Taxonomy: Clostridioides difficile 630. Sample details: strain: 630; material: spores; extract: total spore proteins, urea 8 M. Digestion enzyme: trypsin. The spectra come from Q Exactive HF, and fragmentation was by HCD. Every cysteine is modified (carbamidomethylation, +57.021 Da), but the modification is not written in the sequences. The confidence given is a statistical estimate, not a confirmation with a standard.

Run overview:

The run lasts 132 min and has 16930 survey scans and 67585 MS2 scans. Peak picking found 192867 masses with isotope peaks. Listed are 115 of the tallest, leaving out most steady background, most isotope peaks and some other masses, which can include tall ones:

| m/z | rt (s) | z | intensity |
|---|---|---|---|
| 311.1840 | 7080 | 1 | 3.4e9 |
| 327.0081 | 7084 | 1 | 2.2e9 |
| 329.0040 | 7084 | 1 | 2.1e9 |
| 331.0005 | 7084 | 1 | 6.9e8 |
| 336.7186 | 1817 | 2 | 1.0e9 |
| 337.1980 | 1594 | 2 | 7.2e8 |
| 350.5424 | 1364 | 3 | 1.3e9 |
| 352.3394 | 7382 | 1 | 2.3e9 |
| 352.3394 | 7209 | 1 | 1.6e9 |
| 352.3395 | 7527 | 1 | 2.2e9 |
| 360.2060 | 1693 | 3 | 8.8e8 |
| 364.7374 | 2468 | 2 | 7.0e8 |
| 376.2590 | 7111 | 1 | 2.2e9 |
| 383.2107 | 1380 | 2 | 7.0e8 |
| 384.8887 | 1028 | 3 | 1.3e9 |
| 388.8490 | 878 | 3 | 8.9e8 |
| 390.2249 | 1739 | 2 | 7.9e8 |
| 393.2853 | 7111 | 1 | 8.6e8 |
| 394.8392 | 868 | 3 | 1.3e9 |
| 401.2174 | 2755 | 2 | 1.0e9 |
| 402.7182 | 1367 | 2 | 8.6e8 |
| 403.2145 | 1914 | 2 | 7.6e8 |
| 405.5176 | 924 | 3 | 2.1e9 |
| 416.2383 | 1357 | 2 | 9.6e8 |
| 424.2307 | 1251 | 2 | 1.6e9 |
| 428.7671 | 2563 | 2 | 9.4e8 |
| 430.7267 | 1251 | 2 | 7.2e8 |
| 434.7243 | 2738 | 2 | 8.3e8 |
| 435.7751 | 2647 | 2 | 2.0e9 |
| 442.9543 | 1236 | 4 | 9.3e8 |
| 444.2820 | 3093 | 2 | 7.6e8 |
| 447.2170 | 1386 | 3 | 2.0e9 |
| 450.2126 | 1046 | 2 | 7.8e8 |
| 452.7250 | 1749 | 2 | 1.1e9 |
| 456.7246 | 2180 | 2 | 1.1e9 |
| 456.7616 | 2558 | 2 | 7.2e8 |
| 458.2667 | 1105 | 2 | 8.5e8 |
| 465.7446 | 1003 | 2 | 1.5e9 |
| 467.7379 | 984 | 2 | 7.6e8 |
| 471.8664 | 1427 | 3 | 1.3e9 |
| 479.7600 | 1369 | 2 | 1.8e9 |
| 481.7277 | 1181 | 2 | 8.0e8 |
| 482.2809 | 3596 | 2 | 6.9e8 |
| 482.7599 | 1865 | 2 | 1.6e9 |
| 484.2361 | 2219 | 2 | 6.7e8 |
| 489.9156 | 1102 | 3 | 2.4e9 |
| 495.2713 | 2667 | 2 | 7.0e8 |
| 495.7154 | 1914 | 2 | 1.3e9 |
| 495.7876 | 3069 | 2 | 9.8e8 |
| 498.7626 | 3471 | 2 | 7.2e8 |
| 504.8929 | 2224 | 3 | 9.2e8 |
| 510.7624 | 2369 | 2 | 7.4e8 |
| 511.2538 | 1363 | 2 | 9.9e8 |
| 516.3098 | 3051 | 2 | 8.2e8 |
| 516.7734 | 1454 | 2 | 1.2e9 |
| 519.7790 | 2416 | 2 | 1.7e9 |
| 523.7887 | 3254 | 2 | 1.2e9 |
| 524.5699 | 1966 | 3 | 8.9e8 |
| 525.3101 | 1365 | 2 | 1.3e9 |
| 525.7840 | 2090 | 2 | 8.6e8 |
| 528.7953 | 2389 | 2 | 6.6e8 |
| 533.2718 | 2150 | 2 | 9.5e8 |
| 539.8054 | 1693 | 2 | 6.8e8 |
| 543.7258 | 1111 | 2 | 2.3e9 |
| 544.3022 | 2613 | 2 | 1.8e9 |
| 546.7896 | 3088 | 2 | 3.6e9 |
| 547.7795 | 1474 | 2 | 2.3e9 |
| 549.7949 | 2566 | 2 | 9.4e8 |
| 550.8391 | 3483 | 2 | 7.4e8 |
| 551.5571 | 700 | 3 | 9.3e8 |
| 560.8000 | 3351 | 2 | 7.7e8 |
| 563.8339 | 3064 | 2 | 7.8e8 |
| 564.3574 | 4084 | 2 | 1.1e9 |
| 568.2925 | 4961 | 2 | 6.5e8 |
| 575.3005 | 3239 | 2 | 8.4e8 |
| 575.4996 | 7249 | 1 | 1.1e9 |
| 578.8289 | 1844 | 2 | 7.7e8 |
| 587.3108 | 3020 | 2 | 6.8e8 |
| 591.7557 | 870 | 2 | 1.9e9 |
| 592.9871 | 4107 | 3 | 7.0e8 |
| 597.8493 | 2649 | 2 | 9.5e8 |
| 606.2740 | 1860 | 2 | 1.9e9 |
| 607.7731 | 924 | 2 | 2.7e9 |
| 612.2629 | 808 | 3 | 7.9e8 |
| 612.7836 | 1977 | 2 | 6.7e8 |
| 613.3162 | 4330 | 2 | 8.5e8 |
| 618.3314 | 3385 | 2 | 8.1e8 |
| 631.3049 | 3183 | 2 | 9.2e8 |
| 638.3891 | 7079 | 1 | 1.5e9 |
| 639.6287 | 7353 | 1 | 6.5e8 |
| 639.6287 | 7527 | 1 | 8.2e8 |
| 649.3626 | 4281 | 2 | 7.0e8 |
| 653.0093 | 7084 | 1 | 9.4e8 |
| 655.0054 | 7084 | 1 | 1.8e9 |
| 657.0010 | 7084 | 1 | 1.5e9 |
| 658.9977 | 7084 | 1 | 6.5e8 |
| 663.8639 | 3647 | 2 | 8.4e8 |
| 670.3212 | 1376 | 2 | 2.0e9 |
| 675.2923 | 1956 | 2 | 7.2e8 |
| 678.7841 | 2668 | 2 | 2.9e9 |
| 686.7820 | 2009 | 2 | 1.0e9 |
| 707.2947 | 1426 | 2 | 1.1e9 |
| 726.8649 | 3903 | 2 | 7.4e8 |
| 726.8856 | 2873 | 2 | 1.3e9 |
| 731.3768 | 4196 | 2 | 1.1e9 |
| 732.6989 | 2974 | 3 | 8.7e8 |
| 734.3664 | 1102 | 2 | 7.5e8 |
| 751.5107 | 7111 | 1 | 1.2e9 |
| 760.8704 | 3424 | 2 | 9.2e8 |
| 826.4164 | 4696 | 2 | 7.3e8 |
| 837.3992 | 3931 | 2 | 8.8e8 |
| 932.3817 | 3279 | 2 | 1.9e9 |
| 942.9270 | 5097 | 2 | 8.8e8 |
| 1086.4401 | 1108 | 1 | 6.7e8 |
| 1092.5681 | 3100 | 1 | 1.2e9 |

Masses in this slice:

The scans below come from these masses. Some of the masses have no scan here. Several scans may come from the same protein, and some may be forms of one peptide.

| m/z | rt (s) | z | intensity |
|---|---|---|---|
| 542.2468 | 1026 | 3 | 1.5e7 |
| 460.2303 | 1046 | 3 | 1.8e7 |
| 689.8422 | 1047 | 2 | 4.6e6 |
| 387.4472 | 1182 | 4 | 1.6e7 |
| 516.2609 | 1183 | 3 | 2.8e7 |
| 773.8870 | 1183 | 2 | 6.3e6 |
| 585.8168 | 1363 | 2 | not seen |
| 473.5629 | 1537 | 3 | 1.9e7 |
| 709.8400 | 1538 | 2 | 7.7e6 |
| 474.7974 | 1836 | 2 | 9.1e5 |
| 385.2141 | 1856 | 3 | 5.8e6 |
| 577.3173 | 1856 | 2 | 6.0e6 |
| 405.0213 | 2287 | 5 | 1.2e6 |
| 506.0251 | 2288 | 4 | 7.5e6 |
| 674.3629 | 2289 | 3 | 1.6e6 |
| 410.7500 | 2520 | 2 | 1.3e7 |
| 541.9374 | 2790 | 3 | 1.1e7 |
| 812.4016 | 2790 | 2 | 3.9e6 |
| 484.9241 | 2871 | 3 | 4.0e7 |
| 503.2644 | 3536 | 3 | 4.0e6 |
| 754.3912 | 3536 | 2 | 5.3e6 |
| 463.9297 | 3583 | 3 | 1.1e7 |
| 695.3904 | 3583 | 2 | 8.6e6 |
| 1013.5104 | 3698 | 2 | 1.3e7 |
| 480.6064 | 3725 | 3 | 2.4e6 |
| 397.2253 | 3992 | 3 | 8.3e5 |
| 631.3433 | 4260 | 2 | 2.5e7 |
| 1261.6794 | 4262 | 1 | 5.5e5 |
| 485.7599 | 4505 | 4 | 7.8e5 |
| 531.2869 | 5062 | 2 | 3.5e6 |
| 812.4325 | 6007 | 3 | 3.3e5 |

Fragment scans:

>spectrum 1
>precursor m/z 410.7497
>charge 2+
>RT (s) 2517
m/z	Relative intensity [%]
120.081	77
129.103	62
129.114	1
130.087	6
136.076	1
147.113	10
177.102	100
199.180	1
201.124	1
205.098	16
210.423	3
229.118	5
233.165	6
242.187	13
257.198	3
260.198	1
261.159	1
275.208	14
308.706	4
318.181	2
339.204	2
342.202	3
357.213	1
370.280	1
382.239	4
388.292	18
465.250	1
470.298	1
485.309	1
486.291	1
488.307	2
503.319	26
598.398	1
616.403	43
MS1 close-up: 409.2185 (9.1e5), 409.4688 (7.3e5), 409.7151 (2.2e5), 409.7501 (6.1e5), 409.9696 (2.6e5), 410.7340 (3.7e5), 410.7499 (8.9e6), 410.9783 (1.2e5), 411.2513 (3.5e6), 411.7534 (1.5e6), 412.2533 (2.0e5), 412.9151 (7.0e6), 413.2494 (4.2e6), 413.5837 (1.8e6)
Interpreted peaks: a2 at 177.10 | immonium F at 120.08 | y1-H2O at 129.10 | y5 at 616.40 | y4 at 503.32 | y3 at 388.29 | b2 at 205.10 | y2 at 275.21 | int. LK at 242.19 | y1 at 147.11 | y1-NH3 at 130.09 | int. FL-CO at 233.17 | int. LD at 229.12 | y5^2 at 308.71 | y6^2 at 382.24 | y2-H2O at 257.20 | int. LDL at 342.20 | b3 at 318.18 | int. LD-CO at 201.12 | y5-H2O at 598.40 | y3-H2O at 370.28 | int. DLK at 357.21 | int. LDLK at 470.30 | int. FL at 261.16 | y4-NH3 at 486.29 | y4-H2O at 485.31
Sequence: GFLDLKK, probability 99%
From: Trans-4-hydroxy-L-proline dehydratase (pflD, A0A031WDE4)

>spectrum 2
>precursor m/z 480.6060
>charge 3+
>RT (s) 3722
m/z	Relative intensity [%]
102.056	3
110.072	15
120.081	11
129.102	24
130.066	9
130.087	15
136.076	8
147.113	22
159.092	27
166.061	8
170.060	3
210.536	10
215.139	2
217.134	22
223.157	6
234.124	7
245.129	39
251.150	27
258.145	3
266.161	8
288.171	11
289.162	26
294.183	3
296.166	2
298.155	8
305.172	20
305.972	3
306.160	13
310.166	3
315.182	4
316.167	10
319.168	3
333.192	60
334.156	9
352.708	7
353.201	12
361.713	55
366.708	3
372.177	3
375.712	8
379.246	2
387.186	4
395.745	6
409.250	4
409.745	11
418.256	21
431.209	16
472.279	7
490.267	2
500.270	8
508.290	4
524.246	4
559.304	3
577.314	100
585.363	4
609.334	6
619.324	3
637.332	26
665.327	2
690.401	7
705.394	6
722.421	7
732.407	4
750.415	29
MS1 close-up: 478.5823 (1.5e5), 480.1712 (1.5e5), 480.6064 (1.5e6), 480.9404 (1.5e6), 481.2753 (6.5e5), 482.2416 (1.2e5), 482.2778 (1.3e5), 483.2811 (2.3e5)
Interpreted peaks: y4 at 577.31 | y2 at 333.19 | int. PF at 245.13 | b6 at 750.42 | b2 at 251.15 | immonium W at 159.09 | b5 at 637.33 | y4^2 at 289.16 | y1-H2O at 129.10 | y1 at 147.11 | int. PF-CO at 217.13 | int. PFW at 431.21 | immonium H at 110.07 | y1-NH3 at 130.09 | int. FW-CO at 306.16 | immonium F at 120.08 | y2-NH3 at 316.17 | int. FW at 334.16 | int. KEEI at 500.27 | b6^2 at 375.71 | int. HK at 266.16 | y5 at 690.40 | a6 at 722.42 | a5 at 609.33 | a2 at 223.16 | b6-H2O at 732.41 | int. KEE at 387.19 | int. HKEE at 524.25 | y2-H2O at 315.18 | b4 at 508.29 | y4-H2O at 559.30 | b5-H2O at 619.32 | b5-H2O^2 at 310.17 | b5^2 at 319.17 | int. EEI at 372.18 | int. KE at 258.15 | immonium E at 102.06 | b6-H2O^2 at 366.71 | b3 at 379.25
Sequence: IHKEEIIPFWK, probability 99%
From: Trans-4-hydroxy-L-proline dehydratase (pflD, A0A031WDE4)

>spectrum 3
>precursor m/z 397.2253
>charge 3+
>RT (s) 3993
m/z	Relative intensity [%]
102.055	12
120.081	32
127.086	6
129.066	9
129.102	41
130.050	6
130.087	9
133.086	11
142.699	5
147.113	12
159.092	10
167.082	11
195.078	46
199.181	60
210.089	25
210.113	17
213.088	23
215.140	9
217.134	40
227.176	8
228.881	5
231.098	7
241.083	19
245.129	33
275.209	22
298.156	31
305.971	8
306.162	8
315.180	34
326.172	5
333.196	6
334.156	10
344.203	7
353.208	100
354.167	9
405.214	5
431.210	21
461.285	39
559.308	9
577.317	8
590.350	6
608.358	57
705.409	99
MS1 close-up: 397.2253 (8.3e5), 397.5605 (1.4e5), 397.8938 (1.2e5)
Interpreted peaks: y5^2 at 353.21 | y5 at 705.41 | int. II-CO at 199.18 | y4 at 608.36 | y1-H2O at 129.10 | int. PF-CO at 217.13 | y3 at 461.29 | int. WK at 315.18 | int. PF at 245.13 | immonium F at 120.08 | y2 at 275.21 | int. PFW at 431.21 | b2-H2O at 241.08 | y1 at 147.11 | a1 at 102.06 | int. FW at 334.16 | immonium W at 159.09 | int. PFWK at 559.31 | b3-H2O at 354.17 | y1-NH3 at 130.09 | int. II at 227.18 | int. FW-CO at 306.16 | a2 at 231.10 | y4-H2O at 590.35
Sequence: EEIIPFWKK, probability 99%
From: Trans-4-hydroxy-L-proline dehydratase (pflD, A0A031WDE4)

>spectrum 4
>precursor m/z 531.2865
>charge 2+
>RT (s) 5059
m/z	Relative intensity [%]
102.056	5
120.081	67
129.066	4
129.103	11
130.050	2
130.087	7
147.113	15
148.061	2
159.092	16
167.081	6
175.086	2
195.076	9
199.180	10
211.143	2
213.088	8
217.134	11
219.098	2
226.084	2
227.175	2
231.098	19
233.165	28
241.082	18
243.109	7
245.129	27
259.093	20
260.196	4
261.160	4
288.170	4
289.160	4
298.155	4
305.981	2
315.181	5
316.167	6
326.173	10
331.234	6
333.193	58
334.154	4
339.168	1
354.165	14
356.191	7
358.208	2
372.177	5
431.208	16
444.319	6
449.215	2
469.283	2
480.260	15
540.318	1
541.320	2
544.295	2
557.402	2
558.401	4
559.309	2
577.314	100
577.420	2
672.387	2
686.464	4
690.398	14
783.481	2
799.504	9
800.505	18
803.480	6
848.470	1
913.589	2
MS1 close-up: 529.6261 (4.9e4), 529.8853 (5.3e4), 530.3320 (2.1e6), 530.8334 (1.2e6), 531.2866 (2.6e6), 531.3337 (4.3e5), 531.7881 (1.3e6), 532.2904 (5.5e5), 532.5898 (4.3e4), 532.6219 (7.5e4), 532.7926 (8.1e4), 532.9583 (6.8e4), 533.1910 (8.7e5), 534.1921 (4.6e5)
Compared with scan 3, this peptide measures about 128.10 Da lighter. Shared peaks include scan 3's y1. Moved by the same mass, divided by the ion's charge: that scan's y3 to 333.19 (y2 here), y4 to 480.26 (y3 here), y5 to 577.31 (y4 here), y5^2 to 289.16 (y4^2 here).
Interpreted peaks: y4 at 577.31 | immonium F at 120.08 | y2 at 333.19 | int. PF at 245.13 | b2 at 259.09 | a2 at 231.10 | b2-H2O at 241.08 | int. PFW at 431.21 | immonium W at 159.09 | y1 at 147.11 | y3 at 480.26 | y5 at 690.40 | b3-H2O at 354.17 | int. PF-CO at 217.13 | y1-H2O at 129.10 | int. II-CO at 199.18 | y1-NH3 at 130.09 | y6 at 803.48 | y2-NH3 at 316.17 | y2-H2O at 315.18 | b3 at 372.18 | a1 at 102.06 | int. FW at 334.15 | y4^2 at 289.16 | int. IP at 211.14 | int. II at 227.18 | int. IPFW at 544.30
Sequence: EEIIPFWK, probability 99%
From: Trans-4-hydroxy-L-proline dehydratase (pflD, A0A031WDE4)
Looks chimeric with: FLNQLLALK, 2+, precursor 530.33. Ions: y2 at 260.20 | b2 at 261.16 | y3 at 331.23 | y4 at 444.32 | y5 at 557.40 | y7 at 799.50

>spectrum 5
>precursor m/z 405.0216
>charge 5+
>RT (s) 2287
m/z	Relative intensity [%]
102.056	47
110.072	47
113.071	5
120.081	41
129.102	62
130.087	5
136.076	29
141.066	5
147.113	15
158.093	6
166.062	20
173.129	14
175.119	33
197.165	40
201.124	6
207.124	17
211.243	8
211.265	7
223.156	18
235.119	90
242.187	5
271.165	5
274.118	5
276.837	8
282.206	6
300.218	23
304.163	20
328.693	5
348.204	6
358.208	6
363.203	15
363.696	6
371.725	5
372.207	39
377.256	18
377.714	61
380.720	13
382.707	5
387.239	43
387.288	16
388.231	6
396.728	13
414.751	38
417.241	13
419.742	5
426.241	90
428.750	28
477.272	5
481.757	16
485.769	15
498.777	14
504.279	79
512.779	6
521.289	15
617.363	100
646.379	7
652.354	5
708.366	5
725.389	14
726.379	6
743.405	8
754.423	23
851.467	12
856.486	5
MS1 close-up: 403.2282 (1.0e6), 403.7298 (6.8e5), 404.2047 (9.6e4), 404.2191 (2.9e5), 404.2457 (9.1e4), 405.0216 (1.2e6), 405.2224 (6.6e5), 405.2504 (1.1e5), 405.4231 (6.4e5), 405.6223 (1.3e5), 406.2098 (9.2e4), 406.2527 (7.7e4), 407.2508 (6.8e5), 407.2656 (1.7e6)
Interpreted peaks: y5 at 617.36 | int. PH at 235.12 | y7^2 at 426.24 | y4 at 504.28 | y6^2 at 377.71 | immonium E at 102.06 | immonium H at 110.07 | b6^2 at 372.21 | y1 at 175.12 | b7^2 at 428.75 | y6 at 754.42 | y2 at 304.16 | int. PH-CO at 207.12 | y8-H2O^2 at 481.76 | b8^2 at 485.77 | b9^2 at 521.29 | b6-H2O^2 at 363.20 | int. SI-CO at 173.13 | b6-H2O at 725.39 | y7 at 851.47 | b6 at 743.41 | b9-NH3^2 at 512.78 | b6-NH3^2 at 363.70 | y1-NH3 at 158.09 | int. SI at 201.12 | int. PHI at 348.20 | b6-NH3 at 726.38 | b7-H2O^2 at 419.74 | b7 at 856.49 | b2 at 242.19 | b5^2 at 328.69
Sequence: KLREESINAEPHISIER, probability 99%
From: Trans-4-hydroxy-L-proline dehydratase (pflD, A0A031WDE4)

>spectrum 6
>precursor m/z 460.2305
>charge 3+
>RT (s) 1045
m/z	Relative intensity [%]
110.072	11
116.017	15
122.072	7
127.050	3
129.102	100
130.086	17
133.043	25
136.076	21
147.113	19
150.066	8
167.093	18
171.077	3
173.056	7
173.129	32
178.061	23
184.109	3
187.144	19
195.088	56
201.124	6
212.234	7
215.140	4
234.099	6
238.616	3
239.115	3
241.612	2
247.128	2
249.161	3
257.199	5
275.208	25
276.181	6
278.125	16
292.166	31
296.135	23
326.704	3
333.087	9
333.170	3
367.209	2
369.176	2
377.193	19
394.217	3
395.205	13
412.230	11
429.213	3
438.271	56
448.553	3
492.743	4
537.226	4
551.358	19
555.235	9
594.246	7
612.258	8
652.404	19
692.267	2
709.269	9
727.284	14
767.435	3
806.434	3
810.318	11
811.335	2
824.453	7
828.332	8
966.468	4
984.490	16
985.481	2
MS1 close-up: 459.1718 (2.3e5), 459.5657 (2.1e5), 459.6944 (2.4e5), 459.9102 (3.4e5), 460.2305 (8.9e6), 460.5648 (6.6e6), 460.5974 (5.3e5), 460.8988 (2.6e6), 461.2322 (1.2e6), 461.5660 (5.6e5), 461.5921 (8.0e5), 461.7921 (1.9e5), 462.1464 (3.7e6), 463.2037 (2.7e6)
Interpreted peaks: y1-H2O at 129.10 | b2 at 195.09 | y3 at 438.27 | int. TV-CO at 173.13 | int. YK at 292.17 | y2 at 275.21 | immonium C(cam) at 133.04 | b3 at 296.14 | immonium Y at 136.08 | int. TI-CO at 187.14 | b4-H2O at 377.19 | y1 at 147.11 | y4 at 551.36 | y5 at 652.40 | a2 at 167.09 | y1-NH3 at 130.09 | b5^2 at 278.13 | y8 at 984.49 | b7 at 727.28 | b4 at 395.21 | immonium H at 110.07 | b8-H2O at 810.32 | int. CGD at 333.09 | b5 at 555.24 | b7-H2O at 709.27 | b6 at 612.26 | b8 at 828.33 | y7 at 824.45 | b6-H2O at 594.25 | int. GD at 173.06 | int. TV at 201.12 | y4^2 at 276.18 | y2-H2O at 257.20 | y8^2 at 492.74 | int. TI at 215.14 | y8-H2O at 966.47 | b5-H2O at 537.23 | y6 at 767.44 | y7-H2O at 806.43 | y5^2 at 326.70 | int. HT at 239.12 | a4 at 367.21
Sequence: GHTVCGDTIYKK, probability 99%
From: Trans-4-hydroxy-L-proline dehydratase (pflD, A0A031WDE4)

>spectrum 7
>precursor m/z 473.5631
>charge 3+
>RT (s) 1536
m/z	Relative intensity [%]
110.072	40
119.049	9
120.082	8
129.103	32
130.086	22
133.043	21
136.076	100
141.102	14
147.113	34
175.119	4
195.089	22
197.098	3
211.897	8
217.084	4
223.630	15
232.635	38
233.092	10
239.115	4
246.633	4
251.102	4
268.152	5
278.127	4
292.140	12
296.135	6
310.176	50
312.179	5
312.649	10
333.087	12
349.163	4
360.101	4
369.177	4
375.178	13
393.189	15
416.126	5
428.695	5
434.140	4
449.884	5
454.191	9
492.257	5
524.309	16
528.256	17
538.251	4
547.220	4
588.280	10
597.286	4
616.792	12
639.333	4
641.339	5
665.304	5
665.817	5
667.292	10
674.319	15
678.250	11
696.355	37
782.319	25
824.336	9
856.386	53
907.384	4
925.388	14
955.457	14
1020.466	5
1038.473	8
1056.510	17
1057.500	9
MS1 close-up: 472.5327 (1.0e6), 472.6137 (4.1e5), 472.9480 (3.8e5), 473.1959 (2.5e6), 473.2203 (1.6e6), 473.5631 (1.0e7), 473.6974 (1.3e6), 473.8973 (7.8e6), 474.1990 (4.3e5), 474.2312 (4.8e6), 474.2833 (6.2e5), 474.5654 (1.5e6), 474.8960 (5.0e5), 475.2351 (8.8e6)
Interpreted peaks: immonium Y at 136.08 | y7 at 856.39 | y2 at 310.18 | immonium H at 110.07 | y6 at 696.36 | y1 at 147.11 | y1-H2O at 129.10 | y1-NH3 at 130.09 | int. GH at 195.09 | immonium C(cam) at 133.04 | y9 at 1056.51 | y4 at 524.31 | int. PGHT at 393.19 | y12^2 at 674.32 | a2 at 141.10 | y8 at 955.46 | int. PGH at 292.14 | y11-H2O^2 at 616.79 | int. CGD at 333.09 | y10-H2O^2 at 588.28 | int. GHT at 296.14 | y12^3 at 449.88 | int. PGHTV at 492.26 | y7^2 at 428.70 | y12-NH3^2 at 665.82 | y10^2 at 597.29 | int. GHT-H2O at 278.13 | int. HT at 239.12 | y5 at 639.33 | int. DT at 217.08
Sequence: APGHTVCGDTIYK, probability 99%
From: Trans-4-hydroxy-L-proline dehydratase (pflD, A0A031WDE4)

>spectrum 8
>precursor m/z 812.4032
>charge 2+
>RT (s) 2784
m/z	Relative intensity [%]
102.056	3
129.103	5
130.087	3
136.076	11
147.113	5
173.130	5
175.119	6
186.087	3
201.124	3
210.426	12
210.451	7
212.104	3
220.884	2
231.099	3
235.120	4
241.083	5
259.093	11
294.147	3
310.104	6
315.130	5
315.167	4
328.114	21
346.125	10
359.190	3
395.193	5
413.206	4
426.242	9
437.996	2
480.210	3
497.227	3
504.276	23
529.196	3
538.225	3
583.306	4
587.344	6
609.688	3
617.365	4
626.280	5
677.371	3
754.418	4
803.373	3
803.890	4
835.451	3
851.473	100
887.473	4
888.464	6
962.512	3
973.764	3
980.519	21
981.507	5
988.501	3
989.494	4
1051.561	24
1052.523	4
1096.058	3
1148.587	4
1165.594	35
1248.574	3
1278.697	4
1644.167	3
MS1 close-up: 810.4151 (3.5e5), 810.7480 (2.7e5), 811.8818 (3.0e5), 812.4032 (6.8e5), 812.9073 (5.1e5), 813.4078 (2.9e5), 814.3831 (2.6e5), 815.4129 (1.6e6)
Compared with scan 5, the neutral mass is about 397.28 Da lighter. Shared peaks include that scan's y1, y4, y5, y6, y7 and y7^2. Moved by the same mass: scan 5's b6 to 346.13 (b3 here).
Interpreted peaks: y7 at 851.47 | y10 at 1165.59 | y9 at 1051.56 | y4 at 504.28 | y8 at 980.52 | b3-H2O at 328.11 | b2 at 259.09 | b3 at 346.13 | y7^2 at 426.24 | y1 at 175.12 | int. SI-CO at 173.13 | b2-H2O at 241.08 | b6-H2O at 626.28 | int. NAE at 315.13 | y10^2 at 583.31 | int. SIN at 315.17 | y6 at 754.42 | y5 at 617.37 | int. PH at 235.12 | y11 at 1278.70 | precursor-NH3^2 at 803.89 | y10-NH3 at 1148.59 | int. SI at 201.12 | a1 at 102.06 | int. NA at 186.09 | y8-H2O at 962.51 | a2 at 231.10
Sequence: EESINAEPHISIER, probability 99%
From: Trans-4-hydroxy-L-proline dehydratase (pflD, A0A031WDE4)

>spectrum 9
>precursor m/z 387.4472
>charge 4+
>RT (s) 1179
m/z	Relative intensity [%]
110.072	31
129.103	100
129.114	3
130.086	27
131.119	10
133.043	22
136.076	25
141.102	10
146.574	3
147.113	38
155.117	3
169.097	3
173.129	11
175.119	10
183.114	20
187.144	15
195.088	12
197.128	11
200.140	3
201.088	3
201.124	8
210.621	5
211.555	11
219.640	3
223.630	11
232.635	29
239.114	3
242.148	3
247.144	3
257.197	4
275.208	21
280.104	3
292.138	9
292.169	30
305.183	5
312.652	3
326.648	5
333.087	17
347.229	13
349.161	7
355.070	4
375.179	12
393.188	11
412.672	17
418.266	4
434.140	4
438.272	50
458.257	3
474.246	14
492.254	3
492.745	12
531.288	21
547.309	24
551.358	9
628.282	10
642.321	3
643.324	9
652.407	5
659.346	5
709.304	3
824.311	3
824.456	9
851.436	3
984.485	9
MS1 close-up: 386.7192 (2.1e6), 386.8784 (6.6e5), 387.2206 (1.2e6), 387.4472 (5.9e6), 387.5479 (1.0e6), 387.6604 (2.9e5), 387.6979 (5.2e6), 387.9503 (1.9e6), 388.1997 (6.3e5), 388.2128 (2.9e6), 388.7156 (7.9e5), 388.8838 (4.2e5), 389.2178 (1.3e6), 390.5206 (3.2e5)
Compared with scan 7, this peptide measures about 128.09 Da heavier. The peaks in common include that scan's y1. Moved by the same mass, divided by the ion's charge: that scan's y2 to 438.27 (y3 here), y4 to 652.41 (y5 here), y6 to 824.46 (y7 here), y7 to 984.49 (y8 here), y7^2 to 492.75 (y8^2 here).
Interpreted peaks: y1-H2O at 129.10 | y3 at 438.27 | y1 at 147.11 | immonium H at 110.07 | y1-NH3 at 130.09 | immonium Y at 136.08 | immonium C(cam) at 133.04 | y2 at 275.21 | int. CGD at 333.09 | y8^2 at 492.75 | int. PGHT at 393.19 | a2 at 141.10 | y7 at 824.46 | y8 at 984.49 | y4 at 551.36 | y5 at 652.41 | y2-H2O at 257.20 | y3^2 at 219.64 | int. PGHTV at 492.25 | b2 at 169.10
Sequence: APGHTVCGDTIYKK, probability 99%
From: Trans-4-hydroxy-L-proline dehydratase (pflD, A0A031WDE4)

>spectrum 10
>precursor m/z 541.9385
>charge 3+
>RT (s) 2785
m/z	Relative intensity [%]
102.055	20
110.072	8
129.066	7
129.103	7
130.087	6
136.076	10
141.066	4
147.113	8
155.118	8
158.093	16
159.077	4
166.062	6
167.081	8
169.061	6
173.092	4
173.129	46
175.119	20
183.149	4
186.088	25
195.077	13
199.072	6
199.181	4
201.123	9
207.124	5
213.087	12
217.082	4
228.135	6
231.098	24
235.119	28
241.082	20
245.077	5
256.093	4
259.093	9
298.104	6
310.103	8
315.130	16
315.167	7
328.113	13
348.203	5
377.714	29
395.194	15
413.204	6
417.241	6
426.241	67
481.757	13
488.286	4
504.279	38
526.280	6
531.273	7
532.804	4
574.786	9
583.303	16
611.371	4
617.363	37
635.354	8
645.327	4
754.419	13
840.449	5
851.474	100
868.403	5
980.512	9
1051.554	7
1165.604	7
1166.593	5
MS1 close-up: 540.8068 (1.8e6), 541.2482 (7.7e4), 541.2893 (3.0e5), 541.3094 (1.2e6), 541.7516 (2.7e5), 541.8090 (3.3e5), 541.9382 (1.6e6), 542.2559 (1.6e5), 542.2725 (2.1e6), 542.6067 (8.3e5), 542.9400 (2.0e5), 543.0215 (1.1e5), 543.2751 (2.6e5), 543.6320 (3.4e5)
Same neutral mass as scan 8, at another charge and at about the same time. Recurring here: that scan's y5, y6, y7, y7^2, y8, y9, y10 and y10^2.
Interpreted peaks: y7 at 851.47 | y7^2 at 426.24 | int. SI-CO at 173.13 | y4 at 504.28 | y5 at 617.36 | y6^2 at 377.71 | int. PH at 235.12 | int. NA at 186.09 | a2 at 231.10 | y1 at 175.12 | a1 at 102.06 | b2-H2O at 241.08 | y1-NH3 at 158.09 | y10^2 at 583.30 | int. NAE at 315.13 | y8-H2O^2 at 481.76 | y6 at 754.42 | b3-H2O at 328.11 | b2 at 259.09 | y8 at 980.51 | int. SI at 201.12 | y10-NH3^2 at 574.79 | immonium H at 110.07 | y9 at 1051.55 | int. SIN at 315.17 | y10 at 1165.60 | y9^2 at 526.28 | y3 at 417.24 | int. IN at 228.14 | int. ES-H2O at 199.07 | int. PH-CO at 207.12 | int. PHI at 348.20 | int. ES at 217.08
Sequence: EESINAEPHISIER, probability 99%
From: Trans-4-hydroxy-L-proline dehydratase (pflD, A0A031WDE4)

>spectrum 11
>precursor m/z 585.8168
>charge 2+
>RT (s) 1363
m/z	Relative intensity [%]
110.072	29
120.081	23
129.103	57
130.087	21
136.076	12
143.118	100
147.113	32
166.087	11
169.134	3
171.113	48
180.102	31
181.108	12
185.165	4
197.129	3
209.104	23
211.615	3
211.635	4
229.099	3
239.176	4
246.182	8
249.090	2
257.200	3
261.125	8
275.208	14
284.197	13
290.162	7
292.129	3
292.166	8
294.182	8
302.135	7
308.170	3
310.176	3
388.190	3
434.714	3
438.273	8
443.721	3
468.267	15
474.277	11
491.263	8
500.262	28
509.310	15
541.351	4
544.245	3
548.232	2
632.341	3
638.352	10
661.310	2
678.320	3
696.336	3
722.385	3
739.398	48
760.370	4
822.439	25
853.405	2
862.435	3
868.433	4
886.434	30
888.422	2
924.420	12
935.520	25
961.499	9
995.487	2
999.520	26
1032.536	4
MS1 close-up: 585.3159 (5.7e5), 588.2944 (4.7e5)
Interpreted peaks: a2 at 143.12 | y1-H2O at 129.10 | b2 at 171.11 | y6 at 739.40 | y1 at 147.11 | y7 at 886.43 | y8^2 at 500.26 | y8 at 999.52 | y8-CH4SO at 935.52 | y7-CH4SO at 822.44 | y1-NH3 at 130.09 | y8-CH4SO^2 at 468.27 | y4 at 509.31 | y2 at 275.21 | b3 at 284.20 | immonium Y at 136.08 | y5 at 638.35 | y3 at 438.27 | int. LM[+15.9949] at 261.13 | y8-H2O^2 at 491.26 | int. YK at 292.17 | int. TEA at 302.14 | y7-H2O at 868.43 | y7^2 at 443.72 | y7-H2O^2 at 434.71 | int. M[+15.9949]T at 249.09
Sequence: AVLM[+15.9949]TEAYKK at M+1, probability 99%
From: Trans-4-hydroxy-L-proline dehydratase (pflD, A0A031WDE4)

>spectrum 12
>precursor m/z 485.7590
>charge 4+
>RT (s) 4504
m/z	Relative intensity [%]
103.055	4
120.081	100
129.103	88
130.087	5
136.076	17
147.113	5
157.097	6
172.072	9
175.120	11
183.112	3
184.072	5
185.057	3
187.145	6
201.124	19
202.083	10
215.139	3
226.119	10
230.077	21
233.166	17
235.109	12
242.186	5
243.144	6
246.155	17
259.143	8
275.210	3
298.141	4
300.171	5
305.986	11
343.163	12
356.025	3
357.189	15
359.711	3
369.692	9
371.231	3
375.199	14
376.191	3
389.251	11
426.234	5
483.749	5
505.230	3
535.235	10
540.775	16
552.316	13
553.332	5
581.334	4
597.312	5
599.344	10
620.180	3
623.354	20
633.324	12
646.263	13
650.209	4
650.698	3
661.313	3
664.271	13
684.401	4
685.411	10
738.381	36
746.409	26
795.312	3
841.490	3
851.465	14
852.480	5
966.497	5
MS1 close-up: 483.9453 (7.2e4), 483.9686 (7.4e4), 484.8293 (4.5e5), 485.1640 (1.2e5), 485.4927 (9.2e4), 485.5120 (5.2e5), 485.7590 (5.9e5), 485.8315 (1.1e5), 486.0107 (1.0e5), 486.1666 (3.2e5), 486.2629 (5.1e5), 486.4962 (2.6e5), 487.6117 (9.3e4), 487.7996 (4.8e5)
Interpreted peaks: immonium F at 120.08 | y1-H2O at 129.10 | y6 at 738.38 | b6 at 746.41 | int. ND at 230.08 | y5 at 623.35 | immonium Y at 136.08 | y9^2 at 540.78 | y7 at 851.47 | y4 at 552.32 | int. AY at 235.11 | int. LND at 343.16 | y3 at 389.25 | b5 at 599.34 | int. ND-CO at 202.08 | y6^2 at 369.69 | int. NK at 243.14 | y1-NH3 at 130.09 | y8^2 at 483.75 | b5^2 at 300.17 | y1 at 147.11 | y7^2 at 426.23 | y8 at 966.50 | y10^2 at 597.31 | b2 at 242.19 | b5-H2O at 581.33 | b3 at 371.23 | int. ELDF at 505.23 | b7-H2O at 841.49 | y2 at 275.21
Sequence: LKELDFLNDLDAYNKK at M+1, probability 99%
From: Trans-4-hydroxy-L-proline dehydratase (pflD, A0A031WDE4)

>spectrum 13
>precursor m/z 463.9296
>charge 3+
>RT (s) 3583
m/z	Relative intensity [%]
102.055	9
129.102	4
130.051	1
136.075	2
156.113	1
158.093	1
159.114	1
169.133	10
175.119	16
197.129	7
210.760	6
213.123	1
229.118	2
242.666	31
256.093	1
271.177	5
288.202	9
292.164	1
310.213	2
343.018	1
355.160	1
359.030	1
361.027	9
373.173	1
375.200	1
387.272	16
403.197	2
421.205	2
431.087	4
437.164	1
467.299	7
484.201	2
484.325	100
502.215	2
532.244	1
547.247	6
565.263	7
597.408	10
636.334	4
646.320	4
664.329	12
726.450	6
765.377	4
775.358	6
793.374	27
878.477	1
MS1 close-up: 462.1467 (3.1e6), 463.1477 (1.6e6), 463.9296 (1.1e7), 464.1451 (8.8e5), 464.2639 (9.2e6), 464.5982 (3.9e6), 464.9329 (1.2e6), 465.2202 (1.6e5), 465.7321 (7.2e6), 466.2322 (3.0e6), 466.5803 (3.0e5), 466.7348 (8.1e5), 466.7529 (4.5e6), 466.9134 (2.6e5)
Interpreted peaks: y4 at 484.33 | y4^2 at 242.67 | b7 at 793.37 | y3 at 387.27 | y1 at 175.12 | b6 at 664.33 | y5 at 597.41 | int. PV-CO at 169.13 | y2 at 288.20 | immonium E at 102.06 | b5 at 565.26 | int. PV at 197.13 | y4-NH3 at 467.30 | b5-H2O at 547.25 | y6 at 726.45 | b7-H2O at 775.36 | y2-NH3 at 271.18 | b6-H2O at 646.32 | a7 at 765.38 | a6 at 636.33 | b3 at 421.21 | immonium Y at 136.08 | b3-H2O at 403.20 | int. IPV at 310.21 | int. VE at 229.12 | b2 at 292.16 | int. YEGS at 437.16 | y1-NH3 at 158.09 | int. EGSV at 373.17
Sequence: KYEGSVEIPVLR, probability 99%
From: Trans-4-hydroxy-L-proline dehydratase (pflD, A0A031WDE4)

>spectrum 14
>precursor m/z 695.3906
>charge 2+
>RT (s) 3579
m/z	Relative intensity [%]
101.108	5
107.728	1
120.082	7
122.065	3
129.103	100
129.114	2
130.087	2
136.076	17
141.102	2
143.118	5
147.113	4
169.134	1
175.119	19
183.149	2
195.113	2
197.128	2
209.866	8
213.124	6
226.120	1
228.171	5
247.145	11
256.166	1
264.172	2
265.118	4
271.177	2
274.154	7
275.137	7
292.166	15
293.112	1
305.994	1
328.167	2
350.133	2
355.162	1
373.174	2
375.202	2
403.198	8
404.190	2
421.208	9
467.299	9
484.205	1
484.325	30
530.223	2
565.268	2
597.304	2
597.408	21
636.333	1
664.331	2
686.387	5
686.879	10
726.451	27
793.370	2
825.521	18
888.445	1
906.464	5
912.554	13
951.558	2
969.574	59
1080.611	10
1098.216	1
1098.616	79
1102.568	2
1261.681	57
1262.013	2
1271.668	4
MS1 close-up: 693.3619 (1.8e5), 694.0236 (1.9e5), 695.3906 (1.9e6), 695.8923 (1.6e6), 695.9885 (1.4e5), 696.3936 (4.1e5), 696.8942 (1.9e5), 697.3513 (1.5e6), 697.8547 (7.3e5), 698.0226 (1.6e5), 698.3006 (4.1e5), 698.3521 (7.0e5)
Same neutral mass as scan 13, in a different charge state and at about the same time. The peaks in common include that scan's b3, b5, b6, b7, y1, y4, y5 and y6.
Interpreted peaks: y10 at 1098.62 | y9 at 969.57 | y11 at 1261.68 | y4 at 484.33 | y6 at 726.45 | y5 at 597.41 | y1 at 175.12 | y7 at 825.52 | immonium Y at 136.08 | b2 at 292.17 | y8 at 912.55 | y10-H2O at 1080.61 | precursor-NH3^2 at 686.88 | b3 at 421.21 | y4-NH3 at 467.30 | b3-H2O at 403.20 | b2-H2O at 274.15 | b2-NH3 at 275.14 | a1 at 101.11 | b8 at 906.46 | precursor-H2O^2 at 686.39 | int. YE-CO at 265.12 | immonium R at 129.11 | y2-NH3 at 271.18 | b7 at 793.37 | b5 at 565.27 | b6 at 664.33 | a2 at 264.17 | int. YEG at 350.13 | y9-H2O at 951.56 | int. PV at 197.13 | int. EGSV at 373.17 | a6 at 636.33 | int. YE at 293.11 | int. PV-CO at 169.13 | b8-H2O at 888.45
Sequence: KYEGSVEIPVLR, probability 99%
From: Trans-4-hydroxy-L-proline dehydratase (pflD, A0A031WDE4)

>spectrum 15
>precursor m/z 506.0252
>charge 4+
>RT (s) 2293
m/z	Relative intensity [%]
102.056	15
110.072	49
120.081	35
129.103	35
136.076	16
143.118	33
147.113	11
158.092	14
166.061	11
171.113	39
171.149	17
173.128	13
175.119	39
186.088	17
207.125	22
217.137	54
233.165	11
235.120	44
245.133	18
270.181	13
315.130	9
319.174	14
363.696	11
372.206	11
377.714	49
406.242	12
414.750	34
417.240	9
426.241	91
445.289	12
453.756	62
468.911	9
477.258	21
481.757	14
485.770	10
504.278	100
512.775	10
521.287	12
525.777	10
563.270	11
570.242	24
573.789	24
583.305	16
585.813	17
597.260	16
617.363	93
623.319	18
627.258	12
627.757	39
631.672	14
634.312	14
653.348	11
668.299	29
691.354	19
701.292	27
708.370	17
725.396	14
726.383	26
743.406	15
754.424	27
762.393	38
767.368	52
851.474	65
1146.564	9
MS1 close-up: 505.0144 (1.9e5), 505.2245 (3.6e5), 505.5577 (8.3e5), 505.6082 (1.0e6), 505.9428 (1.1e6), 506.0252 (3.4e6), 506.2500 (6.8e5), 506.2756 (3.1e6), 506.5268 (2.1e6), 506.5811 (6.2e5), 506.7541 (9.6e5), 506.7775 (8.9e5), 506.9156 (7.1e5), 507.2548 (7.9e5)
Same neutral mass as scan 5, at another charge and at about the same time. Shared peaks include that scan's b9^2, y1, y4, y5, y6, y6^2, y7 and y7^2.
Interpreted peaks: y4 at 504.28 | y5 at 617.36 | y7^2 at 426.24 | y7 at 851.47 | immonium H at 110.07 | y6^2 at 377.71 | int. PH at 235.12 | y1 at 175.12 | y6 at 754.42 | b6-NH3 at 726.38 | int. PH-CO at 207.13 | b8-NH3^2 at 477.26 | int. NA at 186.09 | b10^2 at 585.81 | y10^2 at 583.31 | immonium E at 102.06 | b6 at 743.41 | y8-H2O^2 at 481.76 | y1-NH3 at 158.09 | y16^3 at 631.67 | b6-H2O at 725.40 | b9^2 at 521.29 | b6-NH3^2 at 363.70 | b6^2 at 372.21 | b8^2 at 485.77 | b9-NH3^2 at 512.78 | y3 at 417.24 | int. NAE at 315.13 | b12^3 at 468.91
Sequence: KLREESINAEPHISIER, probability 99%
From: Trans-4-hydroxy-L-proline dehydratase (pflD, A0A031WDE4)

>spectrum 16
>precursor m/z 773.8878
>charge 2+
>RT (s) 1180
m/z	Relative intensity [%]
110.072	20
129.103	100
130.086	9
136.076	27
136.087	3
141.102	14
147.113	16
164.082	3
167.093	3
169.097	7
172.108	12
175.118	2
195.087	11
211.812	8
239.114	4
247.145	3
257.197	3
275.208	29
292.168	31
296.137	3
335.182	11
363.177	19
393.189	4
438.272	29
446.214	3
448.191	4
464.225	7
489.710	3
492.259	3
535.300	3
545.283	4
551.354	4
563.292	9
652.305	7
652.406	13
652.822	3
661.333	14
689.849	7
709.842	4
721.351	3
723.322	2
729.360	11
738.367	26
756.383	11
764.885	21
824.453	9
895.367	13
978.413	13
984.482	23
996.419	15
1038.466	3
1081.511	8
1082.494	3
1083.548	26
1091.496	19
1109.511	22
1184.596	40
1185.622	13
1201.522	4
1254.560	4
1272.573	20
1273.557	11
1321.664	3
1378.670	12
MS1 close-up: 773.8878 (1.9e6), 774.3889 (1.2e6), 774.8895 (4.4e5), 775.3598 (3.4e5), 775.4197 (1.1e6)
Same neutral mass as scan 9, in a different charge state and at about the same time. Shared peaks include scan 9's b2, y1, y2, y3, y4, y5, y7 and y8.
Interpreted peaks: y1-H2O at 129.10 | y10 at 1184.60 | int. YK at 292.17 | y3 at 438.27 | y2 at 275.21 | immonium Y at 136.08 | y13^2 at 738.37 | y9 at 1083.55 | y8 at 984.48 | b11 at 1109.51 | precursor-H2O^2 at 764.89 | b12 at 1272.57 | immonium H at 110.07 | b4 at 363.18 | b11-H2O at 1091.50 | y1 at 147.11 | b10 at 996.42 | y11^2 at 661.33 | a2 at 141.10 | y5 at 652.41 | b10-H2O at 978.41 | b9 at 895.37 | y12 at 1378.67 | a4 at 335.18 | y13-H2O^2 at 729.36 | int. GH at 195.09 | y1-NH3 at 130.09 | b6 at 563.29 | y7 at 824.45 | a11 at 1081.51 | b5 at 464.23 | y12^2 at 689.85 | b2 at 169.10 | int. HT at 239.11 | b9^2 at 448.19 | b12-H2O at 1254.56 | b6-H2O at 545.28 | y4 at 551.35 | int. PGHT at 393.19 | b5-H2O at 446.21 | y2-H2O at 257.20 | y11-NH3^2 at 652.82 | int. GHT at 296.14 | int. GH-CO at 167.09 | a6 at 535.30 | y11 at 1321.66 | int. PGHTV at 492.26 | b10-H2O^2 at 489.71 | b7 at 723.32
Sequence: APGHTVCGDTIYKK, probability 99%
From: Trans-4-hydroxy-L-proline dehydratase (pflD, A0A031WDE4)

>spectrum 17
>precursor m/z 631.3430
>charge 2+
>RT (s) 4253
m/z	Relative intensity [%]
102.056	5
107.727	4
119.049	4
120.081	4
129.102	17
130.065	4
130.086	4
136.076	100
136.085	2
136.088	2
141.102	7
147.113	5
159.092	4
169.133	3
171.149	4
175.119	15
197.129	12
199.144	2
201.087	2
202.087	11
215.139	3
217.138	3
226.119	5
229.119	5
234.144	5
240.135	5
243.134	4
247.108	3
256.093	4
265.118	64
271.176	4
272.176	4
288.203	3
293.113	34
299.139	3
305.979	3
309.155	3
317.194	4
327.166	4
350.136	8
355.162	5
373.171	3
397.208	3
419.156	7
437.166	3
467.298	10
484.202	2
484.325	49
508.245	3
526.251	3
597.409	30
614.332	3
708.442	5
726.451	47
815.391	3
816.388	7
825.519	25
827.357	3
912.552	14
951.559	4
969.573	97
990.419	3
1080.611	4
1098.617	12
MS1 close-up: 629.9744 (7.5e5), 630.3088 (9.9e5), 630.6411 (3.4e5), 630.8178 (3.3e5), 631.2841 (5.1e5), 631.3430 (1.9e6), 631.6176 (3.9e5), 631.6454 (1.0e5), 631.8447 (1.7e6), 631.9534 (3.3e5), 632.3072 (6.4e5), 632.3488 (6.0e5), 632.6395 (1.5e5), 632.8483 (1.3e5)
Compared with scan 14, the neutral mass is about 128.10 Da lighter. The peaks in common include that scan's y1, y4, y5, y6, y7, y8, y9 and y10. Shifted by that mass: that scan's b3 to 293.11 (b2 here), b5 to 437.17 (b4 here).
Interpreted peaks: immonium Y at 136.08 | y9 at 969.57 | a2 at 265.12 | y4 at 484.33 | y6 at 726.45 | b2 at 293.11 | y5 at 597.41 | y7 at 825.52 | y1 at 175.12 | y8 at 912.55 | int. PV at 197.13 | y10 at 1098.62 | y4-NH3 at 467.30 | b3 at 350.14 | b4-H2O at 419.16 | immonium E at 102.06 | y6-H2O at 708.44 | int. VE at 229.12 | y10-H2O at 1080.61 | int. EI at 243.13 | y2-NH3 at 271.18 | y9-H2O at 951.56 | b4 at 437.17 | int. EGSV at 373.17 | y2 at 288.20 | int. PV-CO at 169.13 | int. EI-CO at 215.14
Sequence: YEGSVEIPVLR, probability 99%
From: Trans-4-hydroxy-L-proline dehydratase (pflD, A0A031WDE4)

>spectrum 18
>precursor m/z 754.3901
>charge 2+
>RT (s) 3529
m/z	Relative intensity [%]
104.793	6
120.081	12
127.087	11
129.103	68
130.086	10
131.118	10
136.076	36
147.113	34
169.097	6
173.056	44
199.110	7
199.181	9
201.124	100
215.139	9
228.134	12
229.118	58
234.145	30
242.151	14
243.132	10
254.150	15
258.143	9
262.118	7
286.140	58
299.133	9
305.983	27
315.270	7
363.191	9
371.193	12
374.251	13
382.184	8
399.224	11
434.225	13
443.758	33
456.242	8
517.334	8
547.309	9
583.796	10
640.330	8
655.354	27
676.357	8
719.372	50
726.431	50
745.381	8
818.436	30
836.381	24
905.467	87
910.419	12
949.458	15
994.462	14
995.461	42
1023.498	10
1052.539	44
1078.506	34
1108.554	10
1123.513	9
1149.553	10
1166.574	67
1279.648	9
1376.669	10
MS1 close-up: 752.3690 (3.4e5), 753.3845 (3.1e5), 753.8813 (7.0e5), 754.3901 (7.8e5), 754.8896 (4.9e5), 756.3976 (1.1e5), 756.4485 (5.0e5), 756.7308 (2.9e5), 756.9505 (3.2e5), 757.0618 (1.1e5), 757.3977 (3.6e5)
Interpreted peaks: a2 at 201.12 | y8 at 905.47 | y1-H2O at 129.10 | y10 at 1166.57 | b2 at 229.12 | y6 at 719.37 | y9 at 1052.54 | y1 at 147.11 | y7 at 818.44 | y3 at 374.25 | int. IN at 228.13 | immonium F at 120.08 | y10^2 at 583.80 | y10-NH3 at 1149.55 | y1-NH3 at 130.09 | y11 at 1279.65 | b4 at 456.24 | precursor-H2O^2 at 745.38 | y11^2 at 640.33 | int. NF at 262.12
Sequence: DIINFSVSEEARK, probability 99%
From: Trans-4-hydroxy-L-proline dehydratase (pflD, A0A031WDE4)

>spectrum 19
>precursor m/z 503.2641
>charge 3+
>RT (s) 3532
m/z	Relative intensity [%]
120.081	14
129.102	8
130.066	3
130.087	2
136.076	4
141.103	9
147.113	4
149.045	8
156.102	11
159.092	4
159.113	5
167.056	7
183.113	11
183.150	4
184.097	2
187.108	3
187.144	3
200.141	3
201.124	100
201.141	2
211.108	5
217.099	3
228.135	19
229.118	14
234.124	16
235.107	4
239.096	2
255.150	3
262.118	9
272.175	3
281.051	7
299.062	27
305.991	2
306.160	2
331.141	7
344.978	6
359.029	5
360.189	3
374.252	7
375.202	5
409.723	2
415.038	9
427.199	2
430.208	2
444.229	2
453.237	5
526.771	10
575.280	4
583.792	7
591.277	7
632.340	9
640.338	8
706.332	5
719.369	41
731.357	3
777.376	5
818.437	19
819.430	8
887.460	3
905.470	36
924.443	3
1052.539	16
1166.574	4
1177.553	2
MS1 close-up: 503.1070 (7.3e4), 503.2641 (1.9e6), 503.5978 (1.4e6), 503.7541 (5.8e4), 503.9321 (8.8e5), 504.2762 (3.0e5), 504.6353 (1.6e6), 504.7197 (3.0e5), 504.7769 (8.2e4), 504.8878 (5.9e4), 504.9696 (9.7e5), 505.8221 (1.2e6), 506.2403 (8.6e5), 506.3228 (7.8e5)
Same neutral mass as scan 18, at another charge and at about the same time. Recurring here: scan 18's y3, y6, y7, y8, y9, y10, y10^2 and y11^2.
Interpreted peaks: a2 at 201.12 | y6 at 719.37 | y8 at 905.47 | y7 at 818.44 | int. IN at 228.14 | int. NF-CO at 234.12 | y9 at 1052.54 | immonium F at 120.08 | b2 at 229.12 | y9^2 at 526.77 | y5 at 632.34 | int. NF at 262.12 | y1-H2O at 129.10 | y11^2 at 640.34 | y10^2 at 583.79 | y3 at 374.25 | y8^2 at 453.24 | int. INF at 375.20 | b2-H2O at 211.11 | int. SV-CO at 159.11 | y1 at 147.11 | y10-NH3^2 at 575.28 | y10 at 1166.57 | int. FS at 235.11 | int. IN-CO at 200.14 | y6^2 at 360.19 | int. FS-H2O at 217.10 | y8-H2O at 887.46 | int. SV at 187.11 | y8-H2O^2 at 444.23 | y1-NH3 at 130.09 | y7^2 at 409.72
Sequence: DIINFSVSEEARK, probability 99%
From: Trans-4-hydroxy-L-proline dehydratase (pflD, A0A031WDE4)

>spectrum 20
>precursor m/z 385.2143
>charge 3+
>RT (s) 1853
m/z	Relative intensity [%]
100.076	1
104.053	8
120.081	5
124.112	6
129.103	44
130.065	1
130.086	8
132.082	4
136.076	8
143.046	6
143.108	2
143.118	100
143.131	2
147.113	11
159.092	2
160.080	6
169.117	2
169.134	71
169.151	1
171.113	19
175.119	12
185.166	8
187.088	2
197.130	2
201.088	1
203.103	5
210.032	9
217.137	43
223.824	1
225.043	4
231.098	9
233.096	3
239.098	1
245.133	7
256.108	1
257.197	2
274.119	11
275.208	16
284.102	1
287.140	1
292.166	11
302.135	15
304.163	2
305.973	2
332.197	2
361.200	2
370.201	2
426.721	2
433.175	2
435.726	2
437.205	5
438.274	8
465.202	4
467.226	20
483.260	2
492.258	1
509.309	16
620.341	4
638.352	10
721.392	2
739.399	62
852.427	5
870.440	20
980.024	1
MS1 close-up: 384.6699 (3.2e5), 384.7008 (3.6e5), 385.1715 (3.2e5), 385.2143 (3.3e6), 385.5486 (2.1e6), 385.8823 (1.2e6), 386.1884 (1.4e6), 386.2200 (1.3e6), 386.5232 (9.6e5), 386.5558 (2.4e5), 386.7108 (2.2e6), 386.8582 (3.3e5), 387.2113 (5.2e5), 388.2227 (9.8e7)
Interpreted peaks: a2 at 143.12 | y6 at 739.40 | y1-H2O at 129.10 | int. LM-CO at 217.14 | y7 at 870.44 | b2 at 171.11 | y4 at 509.31 | y2 at 275.21 | int. TEA at 302.14 | y1 at 147.11 | int. YK at 292.17 | y5 at 638.35 | int. TE at 231.10 | immonium M at 104.05 | immonium Y at 136.08 | y3 at 438.27 | y1-NH3 at 130.09 | int. LM at 245.13 | y7-H2O at 852.43 | int. TE-CO at 203.10 | int. TEAY at 465.20 | y5-H2O at 620.34 | int. MT at 233.10 | y7^2 at 435.73 | y8-H2O^2 at 483.26 | int. MTEA at 433.18 | y6^2 at 370.20 | y6-H2O^2 at 361.20 | y2-H2O at 257.20 | y6-H2O at 721.39 | y7-H2O^2 at 426.72 | int. EA at 201.09
Sequence: AVLMTEAYKK, probability 99%
From: Trans-4-hydroxy-L-proline dehydratase (pflD, A0A031WDE4)

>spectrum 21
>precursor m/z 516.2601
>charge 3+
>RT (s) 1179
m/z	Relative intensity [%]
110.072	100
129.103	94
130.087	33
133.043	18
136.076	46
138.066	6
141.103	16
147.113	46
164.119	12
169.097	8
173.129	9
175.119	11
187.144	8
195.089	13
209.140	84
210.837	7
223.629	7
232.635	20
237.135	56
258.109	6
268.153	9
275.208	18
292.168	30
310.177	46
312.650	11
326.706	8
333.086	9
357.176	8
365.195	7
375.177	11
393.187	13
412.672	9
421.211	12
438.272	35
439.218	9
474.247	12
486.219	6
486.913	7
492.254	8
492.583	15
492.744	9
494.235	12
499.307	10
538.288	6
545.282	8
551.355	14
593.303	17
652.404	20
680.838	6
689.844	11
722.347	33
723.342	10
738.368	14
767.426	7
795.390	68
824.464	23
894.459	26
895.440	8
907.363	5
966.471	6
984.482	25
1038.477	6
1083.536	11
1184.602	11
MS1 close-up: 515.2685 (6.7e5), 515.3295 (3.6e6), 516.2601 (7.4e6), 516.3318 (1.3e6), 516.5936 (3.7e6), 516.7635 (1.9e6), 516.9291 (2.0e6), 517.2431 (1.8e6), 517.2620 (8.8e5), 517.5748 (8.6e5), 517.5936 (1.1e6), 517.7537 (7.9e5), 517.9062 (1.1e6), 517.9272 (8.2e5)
The same neutral mass as scan 9, at another charge and at about the same time. The peaks in common include scan 9's b2, y1, y2, y3, y4, y5, y8 and y8^2.
Interpreted peaks: immonium H at 110.07 | y1-H2O at 129.10 | immonium Y at 136.08 | y1 at 147.11 | y3 at 438.27 | y1-NH3 at 130.09 | y8 at 984.48 | y5 at 652.40 | immonium C(cam) at 133.04 | y2 at 275.21 | a2 at 141.10 | y13^3 at 492.58 | y13^2 at 738.37 | y4 at 551.36 | int. PGHT at 393.19 | y10 at 1184.60 | y12^2 at 689.84 | int. CGD at 333.09 | y8^2 at 492.74 | int. PGHTV at 492.25 | b6-H2O at 545.28 | b2 at 169.10 | y5^2 at 326.71 | y6 at 767.43 | y8-H2O at 966.47 | y12-H2O^2 at 680.84
Sequence: APGHTVCGDTIYKK, probability 99%
From: Trans-4-hydroxy-L-proline dehydratase (pflD, A0A031WDE4)

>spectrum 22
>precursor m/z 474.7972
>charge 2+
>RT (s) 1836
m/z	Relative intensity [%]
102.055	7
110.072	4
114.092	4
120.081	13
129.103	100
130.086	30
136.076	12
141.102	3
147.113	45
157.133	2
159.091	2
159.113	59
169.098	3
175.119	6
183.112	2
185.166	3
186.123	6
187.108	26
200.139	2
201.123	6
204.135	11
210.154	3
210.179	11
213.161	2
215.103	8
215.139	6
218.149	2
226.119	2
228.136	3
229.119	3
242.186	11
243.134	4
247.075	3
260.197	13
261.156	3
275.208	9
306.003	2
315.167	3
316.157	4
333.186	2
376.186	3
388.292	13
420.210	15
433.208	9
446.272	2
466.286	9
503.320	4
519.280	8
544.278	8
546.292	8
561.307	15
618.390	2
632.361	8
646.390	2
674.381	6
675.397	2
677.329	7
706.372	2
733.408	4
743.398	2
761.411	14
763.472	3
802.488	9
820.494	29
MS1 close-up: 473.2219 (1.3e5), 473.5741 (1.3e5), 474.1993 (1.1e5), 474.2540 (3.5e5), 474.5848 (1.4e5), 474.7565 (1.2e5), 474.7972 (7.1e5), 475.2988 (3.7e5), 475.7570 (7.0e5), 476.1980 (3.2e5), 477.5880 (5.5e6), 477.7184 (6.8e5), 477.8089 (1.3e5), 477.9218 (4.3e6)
Against scan 1, this peptide measures about 128.09 Da heavier. Shared peaks include scan 1's y1, y2, y3 and y4. Shifted by that mass: scan 1's b2 to 333.19 (b3 here), b3 to 446.27 (b4 here).
Interpreted peaks: y1-H2O at 129.10 | y1 at 147.11 | y1-NH3 at 130.09 | y7 at 820.49 | b5 at 561.31 | immonium F at 120.08 | y3 at 388.29 | precursor-NH3^2 at 466.29 | int. GFLD at 433.21 | y2 at 275.21 | b7 at 802.49 | b5-NH3 at 544.28 | b6 at 674.38 | b2 at 186.12 | y4 at 503.32 | int. FLD at 376.19 | b2-NH3 at 169.10 | y6 at 763.47 | b4 at 446.27 | a6 at 646.39 | b3 at 333.19
Sequence: KGFLDLKK, probability 99%
From: Trans-4-hydroxy-L-proline dehydratase (pflD, A0A031WDE4)

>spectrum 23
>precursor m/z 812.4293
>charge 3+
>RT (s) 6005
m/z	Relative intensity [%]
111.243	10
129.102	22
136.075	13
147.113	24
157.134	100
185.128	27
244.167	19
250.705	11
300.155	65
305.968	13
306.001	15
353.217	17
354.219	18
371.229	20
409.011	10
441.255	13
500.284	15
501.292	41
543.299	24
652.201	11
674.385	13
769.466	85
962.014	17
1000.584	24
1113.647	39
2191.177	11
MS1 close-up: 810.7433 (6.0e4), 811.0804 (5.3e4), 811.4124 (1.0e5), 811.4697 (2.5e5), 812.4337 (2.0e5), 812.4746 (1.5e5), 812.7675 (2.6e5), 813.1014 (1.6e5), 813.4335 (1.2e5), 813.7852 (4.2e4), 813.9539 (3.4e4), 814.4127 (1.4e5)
Interpreted peaks: a2 at 157.13 | b3 at 300.16 | y10 at 1113.65 | b2 at 185.13 | y9 at 1000.58 | y1 at 147.11 | y1-H2O at 129.10 | y2 at 244.17 | y17^2 at 962.01 | immonium Y at 136.08 | y6 at 674.39
Sequence: ALDVNFEGYEAILNLVSNKTPK, probability 90%
From: a variant or close relative of Trans-4-hydroxy-L-proline dehydratase (pflD, A0A031WDE4)

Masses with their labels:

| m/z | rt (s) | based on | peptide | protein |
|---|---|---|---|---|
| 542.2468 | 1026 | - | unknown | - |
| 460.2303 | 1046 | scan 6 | GHTVCGDTIYKK | pflD |
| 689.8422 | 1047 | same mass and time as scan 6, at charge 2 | GHTVCGDTIYKK | pflD |
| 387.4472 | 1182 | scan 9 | APGHTVCGDTIYKK | pflD |
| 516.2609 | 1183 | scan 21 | APGHTVCGDTIYKK | pflD |
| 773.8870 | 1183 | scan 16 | APGHTVCGDTIYKK | pflD |
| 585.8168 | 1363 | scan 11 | AVLM[+15.9949]TEAYKK at M+1 | pflD |
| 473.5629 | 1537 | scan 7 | APGHTVCGDTIYK | pflD |
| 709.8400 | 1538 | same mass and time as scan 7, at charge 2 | APGHTVCGDTIYK | pflD |
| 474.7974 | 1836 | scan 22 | KGFLDLKK | pflD |
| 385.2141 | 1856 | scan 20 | AVLMTEAYKK | pflD |
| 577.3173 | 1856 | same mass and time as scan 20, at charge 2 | AVLMTEAYKK | pflD |
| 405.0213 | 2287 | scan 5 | KLREESINAEPHISIER | pflD |
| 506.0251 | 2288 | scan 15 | KLREESINAEPHISIER | pflD |
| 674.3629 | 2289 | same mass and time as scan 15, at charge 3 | KLREESINAEPHISIER | pflD |
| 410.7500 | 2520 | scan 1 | GFLDLKK | pflD |
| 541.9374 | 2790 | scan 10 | EESINAEPHISIER | pflD |
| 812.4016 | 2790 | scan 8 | EESINAEPHISIER | pflD |
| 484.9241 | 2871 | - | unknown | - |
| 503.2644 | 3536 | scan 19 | DIINFSVSEEARK | pflD |
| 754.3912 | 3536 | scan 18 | DIINFSVSEEARK | pflD |
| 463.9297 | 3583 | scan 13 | KYEGSVEIPVLR | pflD |
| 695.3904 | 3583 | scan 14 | KYEGSVEIPVLR | pflD |
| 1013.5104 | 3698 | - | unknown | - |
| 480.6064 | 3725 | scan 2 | IHKEEIIPFWK | pflD |
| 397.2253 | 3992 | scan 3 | EEIIPFWKK | pflD |
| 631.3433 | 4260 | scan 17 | YEGSVEIPVLR | pflD |
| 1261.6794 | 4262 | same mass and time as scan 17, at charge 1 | YEGSVEIPVLR | pflD |
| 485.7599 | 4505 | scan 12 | LKELDFLNDLDAYNKK at M+1 | pflD |
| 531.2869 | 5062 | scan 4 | EEIIPFWK | pflD |
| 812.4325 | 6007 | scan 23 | ALDVNFEGYEAILNLVSNKTPK | a variant or close relative of pflD |

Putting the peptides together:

- Scans 1, 2, 3, 4, 5, 6, 7, 8, 9, 10, 11, 12, 13, 14, 15, 16, 17, 18, 19, 20, 21, 22 and 23: 16 peptides of Trans-4-hydroxy-L-proline dehydratase (pflD, A0A031WDE4) or of its close relatives.